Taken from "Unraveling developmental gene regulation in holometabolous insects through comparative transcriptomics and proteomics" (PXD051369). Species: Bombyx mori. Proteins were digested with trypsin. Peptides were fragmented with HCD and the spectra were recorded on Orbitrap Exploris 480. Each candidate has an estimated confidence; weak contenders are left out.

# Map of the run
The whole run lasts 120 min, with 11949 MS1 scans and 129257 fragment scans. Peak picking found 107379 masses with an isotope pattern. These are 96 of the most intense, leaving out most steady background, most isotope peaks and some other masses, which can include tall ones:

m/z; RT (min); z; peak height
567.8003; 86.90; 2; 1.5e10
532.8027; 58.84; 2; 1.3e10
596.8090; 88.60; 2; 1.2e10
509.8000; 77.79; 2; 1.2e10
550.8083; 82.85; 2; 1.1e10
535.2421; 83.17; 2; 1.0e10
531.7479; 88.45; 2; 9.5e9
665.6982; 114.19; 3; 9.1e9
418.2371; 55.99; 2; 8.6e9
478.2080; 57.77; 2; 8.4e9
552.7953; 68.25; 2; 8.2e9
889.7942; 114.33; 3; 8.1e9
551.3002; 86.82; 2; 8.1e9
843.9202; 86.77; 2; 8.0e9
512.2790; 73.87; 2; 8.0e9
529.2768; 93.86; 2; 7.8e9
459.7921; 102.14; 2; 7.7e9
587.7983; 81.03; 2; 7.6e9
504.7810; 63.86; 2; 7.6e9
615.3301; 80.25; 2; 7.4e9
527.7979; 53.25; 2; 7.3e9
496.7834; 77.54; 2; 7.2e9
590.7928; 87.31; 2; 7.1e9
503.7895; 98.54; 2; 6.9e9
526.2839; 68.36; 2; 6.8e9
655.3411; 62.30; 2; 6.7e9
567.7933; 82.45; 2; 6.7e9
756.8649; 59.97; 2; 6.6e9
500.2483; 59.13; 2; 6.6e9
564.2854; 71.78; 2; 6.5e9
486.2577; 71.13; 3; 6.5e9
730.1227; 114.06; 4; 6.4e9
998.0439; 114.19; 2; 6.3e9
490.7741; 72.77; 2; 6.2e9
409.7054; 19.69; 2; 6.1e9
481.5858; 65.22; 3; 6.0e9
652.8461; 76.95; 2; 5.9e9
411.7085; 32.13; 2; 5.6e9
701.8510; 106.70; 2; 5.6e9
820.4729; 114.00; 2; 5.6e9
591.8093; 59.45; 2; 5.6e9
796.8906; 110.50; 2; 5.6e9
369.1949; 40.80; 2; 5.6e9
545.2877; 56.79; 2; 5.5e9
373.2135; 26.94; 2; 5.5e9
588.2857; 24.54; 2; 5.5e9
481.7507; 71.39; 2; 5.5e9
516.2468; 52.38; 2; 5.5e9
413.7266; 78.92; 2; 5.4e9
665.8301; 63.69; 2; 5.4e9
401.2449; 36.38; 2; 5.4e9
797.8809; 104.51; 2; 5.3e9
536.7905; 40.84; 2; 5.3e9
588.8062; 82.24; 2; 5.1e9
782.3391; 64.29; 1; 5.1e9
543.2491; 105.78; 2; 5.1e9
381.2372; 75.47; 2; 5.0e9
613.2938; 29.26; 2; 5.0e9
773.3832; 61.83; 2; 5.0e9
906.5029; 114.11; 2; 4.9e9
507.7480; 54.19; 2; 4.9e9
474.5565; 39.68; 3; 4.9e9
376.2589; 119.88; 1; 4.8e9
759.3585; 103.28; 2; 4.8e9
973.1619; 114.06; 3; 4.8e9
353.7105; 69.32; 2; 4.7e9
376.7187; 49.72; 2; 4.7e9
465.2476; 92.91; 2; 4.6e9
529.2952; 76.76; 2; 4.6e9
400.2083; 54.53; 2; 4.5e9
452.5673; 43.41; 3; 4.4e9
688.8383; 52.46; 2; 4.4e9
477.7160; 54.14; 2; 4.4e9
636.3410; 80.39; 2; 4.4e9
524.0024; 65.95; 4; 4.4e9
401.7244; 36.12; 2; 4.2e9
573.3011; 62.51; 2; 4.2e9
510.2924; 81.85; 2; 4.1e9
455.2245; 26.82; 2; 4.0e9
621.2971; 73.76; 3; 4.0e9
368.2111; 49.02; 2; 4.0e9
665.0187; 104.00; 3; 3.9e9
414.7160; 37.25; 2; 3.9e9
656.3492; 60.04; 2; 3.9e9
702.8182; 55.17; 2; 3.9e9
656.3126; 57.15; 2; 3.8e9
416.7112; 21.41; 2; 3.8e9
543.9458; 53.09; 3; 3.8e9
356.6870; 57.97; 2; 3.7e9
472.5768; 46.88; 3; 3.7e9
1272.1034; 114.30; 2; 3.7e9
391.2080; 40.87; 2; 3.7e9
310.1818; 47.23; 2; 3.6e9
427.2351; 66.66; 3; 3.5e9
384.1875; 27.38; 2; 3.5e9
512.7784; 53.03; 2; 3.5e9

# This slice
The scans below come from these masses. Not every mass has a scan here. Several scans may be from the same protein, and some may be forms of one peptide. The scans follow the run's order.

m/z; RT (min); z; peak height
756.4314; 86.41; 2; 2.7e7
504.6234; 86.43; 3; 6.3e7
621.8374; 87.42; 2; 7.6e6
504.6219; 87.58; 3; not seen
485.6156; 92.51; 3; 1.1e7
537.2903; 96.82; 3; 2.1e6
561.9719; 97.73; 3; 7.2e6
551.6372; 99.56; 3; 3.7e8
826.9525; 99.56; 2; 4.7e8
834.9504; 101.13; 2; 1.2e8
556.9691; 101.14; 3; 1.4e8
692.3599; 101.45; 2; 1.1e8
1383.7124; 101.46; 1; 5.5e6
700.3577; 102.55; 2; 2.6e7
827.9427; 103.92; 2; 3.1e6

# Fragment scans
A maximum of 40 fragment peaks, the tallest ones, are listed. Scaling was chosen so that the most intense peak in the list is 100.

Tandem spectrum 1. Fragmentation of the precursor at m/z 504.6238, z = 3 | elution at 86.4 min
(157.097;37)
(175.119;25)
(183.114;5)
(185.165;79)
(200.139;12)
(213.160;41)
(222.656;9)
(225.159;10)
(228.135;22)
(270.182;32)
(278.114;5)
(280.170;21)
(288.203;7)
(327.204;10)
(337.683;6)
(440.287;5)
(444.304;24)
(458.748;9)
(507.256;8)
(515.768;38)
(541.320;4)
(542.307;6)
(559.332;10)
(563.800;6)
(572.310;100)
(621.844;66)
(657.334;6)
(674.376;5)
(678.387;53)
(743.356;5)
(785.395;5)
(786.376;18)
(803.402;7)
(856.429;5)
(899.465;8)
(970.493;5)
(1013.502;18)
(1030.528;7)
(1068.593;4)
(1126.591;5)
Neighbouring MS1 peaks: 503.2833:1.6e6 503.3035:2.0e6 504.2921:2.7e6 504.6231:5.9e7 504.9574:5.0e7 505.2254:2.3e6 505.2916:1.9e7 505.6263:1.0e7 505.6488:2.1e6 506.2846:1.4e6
Assigned peaks:
175.119,y1 +R
288.203,y2 +I
444.304,y3 +R
222.656,y3²⁺
559.332,y4 +D
280.170,y4²⁺
337.683,y5²⁺ +D
803.402,y6 +E
458.748,y7²⁺ +I
1030.528,y8 +N
515.768,y8²⁺
572.310,y9²⁺ +I
621.844,y10²⁺ +V
678.387,y11²⁺ +L
157.097,b2 +GV
270.182,b3 +L
541.320,y4-H2O
542.307,y4-NH3
657.334,y5-NH3
785.395,y6-H2O
786.376,y6-NH3
899.465,y7-NH3
1013.502,y8-NH3
507.256,y8-NH3²⁺
1126.591,y9-NH3
563.800,y9-NH3²⁺
185.165,VL-CO internal
200.139,IN-CO internal
213.160,VL internal
228.135,IN internal
327.204,VIN internal
440.287,LVIN internal
Shortlist:
1. GVLVINIEDDRIR	near certain
From: Vitellogenin (VG, Q27309)

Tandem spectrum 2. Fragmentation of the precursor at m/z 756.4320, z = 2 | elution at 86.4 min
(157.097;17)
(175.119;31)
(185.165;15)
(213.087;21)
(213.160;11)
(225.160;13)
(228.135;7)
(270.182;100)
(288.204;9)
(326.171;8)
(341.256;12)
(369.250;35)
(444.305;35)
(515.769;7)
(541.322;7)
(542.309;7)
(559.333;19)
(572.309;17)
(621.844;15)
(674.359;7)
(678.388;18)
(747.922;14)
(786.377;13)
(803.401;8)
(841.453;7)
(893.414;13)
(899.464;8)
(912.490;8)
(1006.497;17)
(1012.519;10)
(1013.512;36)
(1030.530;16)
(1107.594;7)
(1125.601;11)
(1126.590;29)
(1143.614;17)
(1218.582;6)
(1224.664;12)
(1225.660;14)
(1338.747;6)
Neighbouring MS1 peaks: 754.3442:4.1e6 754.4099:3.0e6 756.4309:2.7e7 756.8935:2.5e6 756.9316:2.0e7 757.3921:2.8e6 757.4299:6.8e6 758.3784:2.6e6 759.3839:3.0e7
Same neutral mass as scan 1, in a different charge state and at about the same time. The peaks in common include scan 1's y3, y4, y6, y8, y8²⁺, y9²⁺, y10²⁺ and y11²⁺.
Assigned peaks:
175.119,y1 +R
288.204,y2 +I
444.305,y3 +R
559.333,y4 +D
674.359,y5 +D
803.401,y6 +E
1030.530,y8 +NI
515.769,y8²⁺
1143.614,y9 +I
572.309,y9²⁺
621.844,y10²⁺ +V
678.388,y11²⁺ +L
157.097,b2 +GV
270.182,b3 +L
369.250,b4 +V
1224.664,b11
541.322,y4-H2O
542.309,y4-NH3
786.377,y6-NH3
899.464,y7-NH3
1012.519,y8-H2O
1013.512,y8-NH3
1125.601,y9-H2O
1126.590,y9-NH3
1225.660,y10-NH3
1338.747,y11-NH3
341.256,a4
747.922,precursor-NH3²⁺
185.165,VL-CO internal
213.160,VL internal
228.135,IN internal
Shortlist:
1. GVLVINIEDDRIR	near certain
From: Vitellogenin (VG, Q27309)

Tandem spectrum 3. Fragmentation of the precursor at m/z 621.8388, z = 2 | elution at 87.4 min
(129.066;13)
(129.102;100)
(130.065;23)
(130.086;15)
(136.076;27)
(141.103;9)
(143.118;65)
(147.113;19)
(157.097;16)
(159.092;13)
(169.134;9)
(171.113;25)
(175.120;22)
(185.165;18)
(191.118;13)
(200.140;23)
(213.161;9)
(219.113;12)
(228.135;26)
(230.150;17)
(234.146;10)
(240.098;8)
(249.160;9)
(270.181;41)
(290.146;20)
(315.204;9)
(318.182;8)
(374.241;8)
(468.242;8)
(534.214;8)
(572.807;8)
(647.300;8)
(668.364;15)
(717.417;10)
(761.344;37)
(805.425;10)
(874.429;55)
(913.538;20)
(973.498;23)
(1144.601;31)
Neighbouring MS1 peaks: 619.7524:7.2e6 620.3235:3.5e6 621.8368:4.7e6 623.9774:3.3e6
Against scan 2, the neutral mass is about 269.19 Da lighter. Recurring here: scan 2's b2, b3 and y1. Shifted by that mass: that scan's y4 to 290.146 (y2 here), y6 to 534.214 (y4 here), y8 to 761.344 (y6 here), y9 to 874.429 (y7 here).
Assigned peaks:
175.120,y1 +R
290.146,y2 +D
534.214,y4 +ED
647.300,y5 +I
761.344,y6 +N
874.429,y7 +I
973.498,y8 +V
157.097,b2 +GV
270.181,b3 +L
129.102,a2
185.165,VL-CO internal
200.140,IN-CO internal
213.161,VL internal
228.135,IN internal
Shortlist:
1. GVLVINIEDDR	near certain
From: Vitellogenin (VG, Q27309)

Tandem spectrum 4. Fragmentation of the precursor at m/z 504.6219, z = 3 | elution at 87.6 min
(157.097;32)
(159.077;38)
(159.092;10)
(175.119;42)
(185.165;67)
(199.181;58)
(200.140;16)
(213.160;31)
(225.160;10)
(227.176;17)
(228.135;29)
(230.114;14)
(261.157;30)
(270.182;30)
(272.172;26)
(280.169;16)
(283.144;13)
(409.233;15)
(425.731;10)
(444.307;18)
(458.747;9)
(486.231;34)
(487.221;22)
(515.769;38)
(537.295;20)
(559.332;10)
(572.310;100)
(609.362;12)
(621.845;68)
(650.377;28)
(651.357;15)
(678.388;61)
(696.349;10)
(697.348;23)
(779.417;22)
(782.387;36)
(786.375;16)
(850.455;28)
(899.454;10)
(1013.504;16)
Same neutral mass as scan 2, at another charge. The peaks in common include scan 2's b3, y1, y3, y4, y8²⁺, y9²⁺, y10²⁺ and y11²⁺.
Assigned peaks:
175.119,y1 +R
444.307,y3 +RI
559.332,y4 +D
280.169,y4²⁺
458.747,y7²⁺ +IED
515.769,y8²⁺ +N
572.310,y9²⁺ +I
621.845,y10²⁺ +V
678.388,y11²⁺ +L
157.097,b2 +GV
270.182,b3 +L
786.375,y6-NH3
899.454,y7-NH3
1013.504,y8-NH3
185.165,VL-CO internal
200.140,IN-CO internal
213.160,VL internal
228.135,IN internal
Shortlist:
1. GVLVINIEDDRIR	near certain
From: Vitellogenin (VG, Q27309)

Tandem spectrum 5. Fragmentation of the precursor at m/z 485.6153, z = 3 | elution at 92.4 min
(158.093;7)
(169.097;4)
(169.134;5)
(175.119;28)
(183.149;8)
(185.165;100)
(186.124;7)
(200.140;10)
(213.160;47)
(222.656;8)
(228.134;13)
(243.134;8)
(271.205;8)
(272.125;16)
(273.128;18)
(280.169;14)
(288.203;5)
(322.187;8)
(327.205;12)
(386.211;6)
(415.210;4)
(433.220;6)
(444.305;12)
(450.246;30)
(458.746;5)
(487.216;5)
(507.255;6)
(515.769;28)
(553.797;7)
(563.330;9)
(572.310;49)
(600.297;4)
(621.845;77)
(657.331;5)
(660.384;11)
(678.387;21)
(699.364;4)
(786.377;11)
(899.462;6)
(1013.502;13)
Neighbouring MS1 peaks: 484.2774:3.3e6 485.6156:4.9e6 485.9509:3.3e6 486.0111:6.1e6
Against scan 4, this peptide measures about 57.02 Da lighter. Recurring here: that scan's y1, y3, y4²⁺, y7²⁺, y8²⁺, y9²⁺, y10²⁺ and y11²⁺. Moved by the same mass: that scan's b3 to 213.160 (b2 here).
Assigned peaks:
175.119,y1 +R
288.203,y2 +I
444.305,y3 +R
222.656,y3²⁺
280.169,y4²⁺ +D
458.746,y7²⁺ +IED
515.769,y8²⁺ +N
572.310,y9²⁺ +I
621.845,y10²⁺ +V
678.387,y11²⁺ +L
213.160,b2 +VL
158.093,y1-NH3
657.331,y5-NH3
786.377,y6-NH3
899.462,y7-NH3
1013.502,y8-NH3
507.255,y8-NH3²⁺
185.165,a2
200.140,IN-CO internal
228.134,IN internal
243.134,IE internal
327.205,VIN internal
Shortlist:
1. VLVINIEDDRIR	near certain
From: Vitellogenin (VG, Q27309)

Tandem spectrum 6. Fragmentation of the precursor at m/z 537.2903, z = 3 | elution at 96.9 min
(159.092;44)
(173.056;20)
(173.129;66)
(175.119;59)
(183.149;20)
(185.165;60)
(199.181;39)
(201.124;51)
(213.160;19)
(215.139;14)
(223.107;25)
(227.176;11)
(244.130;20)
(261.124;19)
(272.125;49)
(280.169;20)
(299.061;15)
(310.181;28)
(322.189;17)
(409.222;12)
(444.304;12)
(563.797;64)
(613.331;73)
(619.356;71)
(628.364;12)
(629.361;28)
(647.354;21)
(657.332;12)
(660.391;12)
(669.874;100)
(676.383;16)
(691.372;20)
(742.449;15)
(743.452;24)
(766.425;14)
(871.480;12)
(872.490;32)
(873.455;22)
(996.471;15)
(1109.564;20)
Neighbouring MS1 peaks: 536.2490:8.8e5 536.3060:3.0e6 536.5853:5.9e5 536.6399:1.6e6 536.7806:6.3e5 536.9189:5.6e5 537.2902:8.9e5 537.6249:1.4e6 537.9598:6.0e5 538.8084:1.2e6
Against scan 1, this peptide measures about 98.00 Da heavier. Shared peaks include that scan's y1, y3 and y4²⁺.
Assigned peaks:
175.119,y1 +R
444.304,y3 +RI
280.169,y4²⁺ +D
563.797,y9²⁺
613.331,y10²⁺ +V
669.874,y11²⁺ +L
173.056,b2 +DG
272.125,b3 +V
657.332,y5-NH3
996.471,y8-NH3
1109.564,y9-NH3
244.130,a3
Shortlist:
1. DGVLVIN[Ammonia-loss]IEDDRIR	likely
From: Vitellogenin (VG, Q27309), if the peptide is right

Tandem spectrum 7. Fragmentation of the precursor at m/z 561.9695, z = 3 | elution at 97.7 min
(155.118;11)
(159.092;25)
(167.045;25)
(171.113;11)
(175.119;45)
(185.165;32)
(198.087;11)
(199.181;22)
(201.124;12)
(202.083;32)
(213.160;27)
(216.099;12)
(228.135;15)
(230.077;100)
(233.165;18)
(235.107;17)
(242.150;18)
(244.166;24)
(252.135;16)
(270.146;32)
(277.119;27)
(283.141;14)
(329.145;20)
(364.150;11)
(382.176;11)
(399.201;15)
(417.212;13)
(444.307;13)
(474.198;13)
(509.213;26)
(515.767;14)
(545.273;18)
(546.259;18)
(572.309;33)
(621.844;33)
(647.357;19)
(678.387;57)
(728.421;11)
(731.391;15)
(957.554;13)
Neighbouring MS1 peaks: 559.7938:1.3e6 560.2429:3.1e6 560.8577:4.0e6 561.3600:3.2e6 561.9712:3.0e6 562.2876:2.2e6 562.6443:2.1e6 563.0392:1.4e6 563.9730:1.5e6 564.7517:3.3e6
Assigned peaks:
175.119,y1 +R
444.307,y3 +RI
515.767,y8²⁺
572.309,y9²⁺ +I
621.844,y10²⁺ +V
678.387,y11²⁺ +L
230.077,b2 +[Carbamidomethyl]-DG
329.145,b3 +V
202.083,a2
Shortlist:
1. [Carbamidomethyl]-DGVLVINIEDDRIR	long shot
From: Vitellogenin (VG, Q27309), if the peptide is right

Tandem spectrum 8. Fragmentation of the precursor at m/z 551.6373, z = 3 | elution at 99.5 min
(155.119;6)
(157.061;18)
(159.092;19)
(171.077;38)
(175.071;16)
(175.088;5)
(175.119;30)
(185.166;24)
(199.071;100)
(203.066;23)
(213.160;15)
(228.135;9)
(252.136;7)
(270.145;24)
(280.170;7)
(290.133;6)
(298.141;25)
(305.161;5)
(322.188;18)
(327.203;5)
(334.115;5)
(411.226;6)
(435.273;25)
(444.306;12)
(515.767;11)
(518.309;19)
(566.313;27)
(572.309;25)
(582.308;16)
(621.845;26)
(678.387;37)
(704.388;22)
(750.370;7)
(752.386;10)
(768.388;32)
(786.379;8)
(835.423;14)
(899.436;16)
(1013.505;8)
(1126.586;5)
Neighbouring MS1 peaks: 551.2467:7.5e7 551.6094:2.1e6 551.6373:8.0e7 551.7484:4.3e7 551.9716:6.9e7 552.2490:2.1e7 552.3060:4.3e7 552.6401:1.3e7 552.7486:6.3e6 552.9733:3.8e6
Compared with scan 1, the neutral mass is about 141.04 Da heavier. The peaks in common include scan 1's y1, y3, y4²⁺, y8²⁺, y9²⁺, y10²⁺ and y11²⁺. Shifted by that mass: scan 1's b2 to 298.141 (b3 here), b3 to 411.226 (b4 here).
Assigned peaks:
175.119,y1 +R
444.306,y3 +RI
280.170,y4²⁺ +D
515.767,y8²⁺
572.309,y9²⁺ +I
621.845,y10²⁺ +V
678.387,y11²⁺ +L
199.071,b2 +[Delta:H(2)C(2)]-DG
298.141,b3 +V
411.226,b4 +L
786.379,y6-NH3
1013.505,y8-NH3
1126.586,y9-NH3
171.077,a2
270.145,a3
185.166,VL-CO internal
213.160,VL internal
228.135,IN internal
327.203,VIN internal
Shortlist:
1. [Delta:H(2)C(2)]-DGVLVINIEDDRIR	very likely
From: Vitellogenin (VG, Q27309)

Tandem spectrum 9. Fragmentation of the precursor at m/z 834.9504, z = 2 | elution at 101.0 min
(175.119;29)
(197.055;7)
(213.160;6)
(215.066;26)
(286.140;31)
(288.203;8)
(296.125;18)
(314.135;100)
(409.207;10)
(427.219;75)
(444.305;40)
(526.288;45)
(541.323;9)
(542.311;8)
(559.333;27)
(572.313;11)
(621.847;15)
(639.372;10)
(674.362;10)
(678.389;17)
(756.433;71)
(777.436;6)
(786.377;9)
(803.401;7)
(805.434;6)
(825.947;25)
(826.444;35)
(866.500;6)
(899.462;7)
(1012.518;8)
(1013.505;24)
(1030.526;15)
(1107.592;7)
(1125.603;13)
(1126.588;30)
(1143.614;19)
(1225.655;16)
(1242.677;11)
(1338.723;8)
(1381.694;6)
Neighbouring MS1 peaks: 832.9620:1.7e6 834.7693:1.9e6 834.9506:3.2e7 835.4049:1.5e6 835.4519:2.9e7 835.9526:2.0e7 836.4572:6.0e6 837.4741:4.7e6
Relative to scan 8, this peptide measures about 16.00 Da heavier. The peaks in common include that scan's y1, y3, y9²⁺, y10²⁺ and y11²⁺. Moved by the same mass: scan 8's b2 to 215.066, b3 to 314.135, b4 to 427.219.
Assigned peaks:
175.119,y1 +R
288.203,y2 +I
444.305,y3 +R
559.333,y4 +D
674.362,y5 +D
803.401,y6 +E
1030.526,y8 +NI
1143.614,y9 +I
572.313,y9²⁺
1242.677,y10 +V
621.847,y10²⁺
678.389,y11²⁺ +L
756.433,y13²⁺ +GV
215.066,b2 +[Acetyl]-DG
314.135,b3 +V
427.219,b4 +L
526.288,b5 +V
639.372,b6 +I
866.500,b8 +NI
1381.694,b12
541.323,y4-H2O
542.311,y4-NH3
786.377,y6-NH3
899.462,y7-NH3
1012.518,y8-H2O
1013.505,y8-NH3
1125.603,y9-H2O
1126.588,y9-NH3
1225.655,y10-NH3
197.055,b2-H2O
296.125,b3-H2O
409.207,b4-H2O
286.140,a3
825.947,precursor-H2O²⁺
826.444,precursor-NH3²⁺
213.160,VL internal
Shortlist:
1. [Acetyl]-DGVLVINIEDDRIR	very likely
From: Vitellogenin (VG, Q27309)

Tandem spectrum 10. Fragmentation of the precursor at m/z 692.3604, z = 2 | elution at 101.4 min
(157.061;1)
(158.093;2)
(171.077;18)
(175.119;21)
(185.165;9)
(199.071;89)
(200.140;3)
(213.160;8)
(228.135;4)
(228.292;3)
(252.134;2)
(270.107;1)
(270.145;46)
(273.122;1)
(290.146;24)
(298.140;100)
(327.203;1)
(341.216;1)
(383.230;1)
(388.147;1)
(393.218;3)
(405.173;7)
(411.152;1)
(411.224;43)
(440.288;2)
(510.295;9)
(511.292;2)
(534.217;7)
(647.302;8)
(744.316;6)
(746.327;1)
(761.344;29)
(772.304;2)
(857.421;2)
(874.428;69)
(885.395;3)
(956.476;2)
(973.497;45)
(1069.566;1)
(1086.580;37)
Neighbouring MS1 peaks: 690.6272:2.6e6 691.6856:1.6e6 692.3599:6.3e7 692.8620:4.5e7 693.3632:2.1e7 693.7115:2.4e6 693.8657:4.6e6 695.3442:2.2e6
Against scan 8, the neutral mass is about 269.18 Da lighter. The peaks in common include that scan's b2, b3, b4 and y1.
Assigned peaks:
175.119,y1 +R
290.146,y2 +D
405.173,y3 +D
534.217,y4 +E
647.302,y5 +I
761.344,y6 +N
874.428,y7 +I
973.497,y8 +V
1086.580,y9 +L
199.071,b2 +[Delta:H(2)C(2)]-DG
298.140,b3 +V
411.224,b4 +L
510.295,b5 +V
158.093,y1-NH3
273.122,y2-NH3
388.147,y3-NH3
744.316,y6-NH3
956.476,y8-NH3
393.218,b4-H2O
171.077,a2
270.145,a3
383.230,a4
185.165,VL-CO internal
200.140,IN-CO internal
213.160,VL internal
228.135,IN internal
327.203,VIN internal
341.216,INI internal
440.288,LVIN internal
Shortlist:
1. [Delta:H(2)C(2)]-DGVLVINIEDDR	very likely
From: Vitellogenin (VG, Q27309)

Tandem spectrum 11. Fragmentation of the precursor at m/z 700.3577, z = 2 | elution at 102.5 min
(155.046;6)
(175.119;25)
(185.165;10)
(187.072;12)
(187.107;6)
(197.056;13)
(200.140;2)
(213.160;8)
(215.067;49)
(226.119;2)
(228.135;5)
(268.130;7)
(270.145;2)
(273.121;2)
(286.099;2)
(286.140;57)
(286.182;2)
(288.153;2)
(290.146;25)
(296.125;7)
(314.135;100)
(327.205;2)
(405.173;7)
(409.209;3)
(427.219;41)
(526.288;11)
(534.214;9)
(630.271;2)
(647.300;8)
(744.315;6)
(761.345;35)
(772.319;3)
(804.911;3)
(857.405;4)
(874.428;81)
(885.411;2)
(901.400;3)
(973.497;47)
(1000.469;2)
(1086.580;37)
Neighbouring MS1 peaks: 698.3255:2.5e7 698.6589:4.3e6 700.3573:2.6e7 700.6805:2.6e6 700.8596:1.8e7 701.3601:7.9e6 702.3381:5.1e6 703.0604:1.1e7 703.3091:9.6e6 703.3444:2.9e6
Against scan 9, the neutral mass is about 269.19 Da lighter. The peaks in common include that scan's b2, b3, b4, b5 and y1. Moved by the same mass: that scan's y4 to 290.146 (y2 here), y5 to 405.173 (y3 here), y6 to 534.214 (y4 here), y8 to 761.345 (y6 here), y9 to 874.428 (y7 here).
Assigned peaks:
175.119,y1 +R
290.146,y2 +D
405.173,y3 +D
534.214,y4 +E
647.300,y5 +I
761.345,y6 +N
874.428,y7 +I
973.497,y8 +V
1086.580,y9 +L
215.067,b2 +[Acetyl]-DG
314.135,b3 +V
427.219,b4 +L
526.288,b5 +V
273.121,y2-NH3
630.271,y5-NH3
744.315,y6-NH3
857.405,y7-NH3
197.056,b2-H2O
296.125,b3-H2O
409.209,b4-H2O
187.072,a2
286.140,a3
185.165,VL-CO internal
200.140,IN-CO internal
213.160,VL internal
228.135,IN internal
327.205,VIN internal
Shortlist:
1. [Acetyl]-DGVLVINIEDDR	likely
From: Vitellogenin (VG, Q27309), if the peptide is right

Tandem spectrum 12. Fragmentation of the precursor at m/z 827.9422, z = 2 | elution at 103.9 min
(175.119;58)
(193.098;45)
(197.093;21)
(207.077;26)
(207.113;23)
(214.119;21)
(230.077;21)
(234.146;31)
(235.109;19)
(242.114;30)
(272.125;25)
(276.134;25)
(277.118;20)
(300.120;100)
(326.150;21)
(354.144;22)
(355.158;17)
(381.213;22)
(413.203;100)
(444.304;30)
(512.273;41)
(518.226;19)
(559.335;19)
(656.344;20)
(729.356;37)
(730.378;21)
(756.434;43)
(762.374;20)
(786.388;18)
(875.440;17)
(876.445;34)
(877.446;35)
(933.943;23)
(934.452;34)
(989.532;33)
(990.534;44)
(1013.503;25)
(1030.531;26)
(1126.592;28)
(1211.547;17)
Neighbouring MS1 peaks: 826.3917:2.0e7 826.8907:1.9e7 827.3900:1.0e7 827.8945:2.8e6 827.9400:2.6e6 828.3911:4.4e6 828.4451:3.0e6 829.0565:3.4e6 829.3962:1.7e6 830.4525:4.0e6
Relative to scan 8, this peptide measures about 1.98 Da heavier. The peaks in common include scan 8's y1 and y3. Moved by the same mass: scan 8's b3 to 300.120, b4 to 413.203.
Assigned peaks:
175.119,y1 +R
444.304,y3 +RI
559.335,y4 +D
1030.531,y8
756.434,y13²⁺
300.120,b3 +[Formyl]-DGV
413.203,b4 +L
512.273,b5 +V
656.344,y5-H2O
1013.503,y8-NH3
1126.592,y9-NH3
272.125,a3
Shortlist:
1. [Formyl]-DGVLVINIEDDRIR	very likely
From: Vitellogenin (VG, Q27309)

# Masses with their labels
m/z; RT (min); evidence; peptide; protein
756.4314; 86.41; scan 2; GVLVINIEDDRIR; VG
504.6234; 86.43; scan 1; GVLVINIEDDRIR; VG
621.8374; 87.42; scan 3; GVLVINIEDDR; VG
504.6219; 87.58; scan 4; GVLVINIEDDRIR; VG
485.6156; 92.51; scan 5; VLVINIEDDRIR; VG
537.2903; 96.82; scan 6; DGVLVIN[Ammonia-loss]IEDDRIR (uncertain); VG, if the peptide is right
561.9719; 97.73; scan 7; [Carbamidomethyl]-DGVLVINIEDDRIR (only a guess); VG, if the peptide is right
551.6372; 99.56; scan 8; [Delta:H(2)C(2)]-DGVLVINIEDDRIR; VG
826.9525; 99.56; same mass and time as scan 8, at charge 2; [Delta:H(2)C(2)]-DGVLVINIEDDRIR; VG
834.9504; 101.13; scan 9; [Acetyl]-DGVLVINIEDDRIR; VG
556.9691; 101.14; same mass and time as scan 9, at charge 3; [Acetyl]-DGVLVINIEDDRIR; VG
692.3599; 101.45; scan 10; [Delta:H(2)C(2)]-DGVLVINIEDDR; VG
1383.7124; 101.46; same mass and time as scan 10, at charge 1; [Delta:H(2)C(2)]-DGVLVINIEDDR; VG
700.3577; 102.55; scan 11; [Acetyl]-DGVLVINIEDDR (uncertain); VG, if the peptide is right
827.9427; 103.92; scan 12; [Formyl]-DGVLVINIEDDRIR; VG

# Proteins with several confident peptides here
- Scans 1, 2, 3, 4, 5, 8, 9, 10 and 12: 5 peptides of Vitellogenin (VG, Q27309). These scans cover residues 1566-1579 of its 1782 residues. Scans 6, 7 and 11 may belong here too.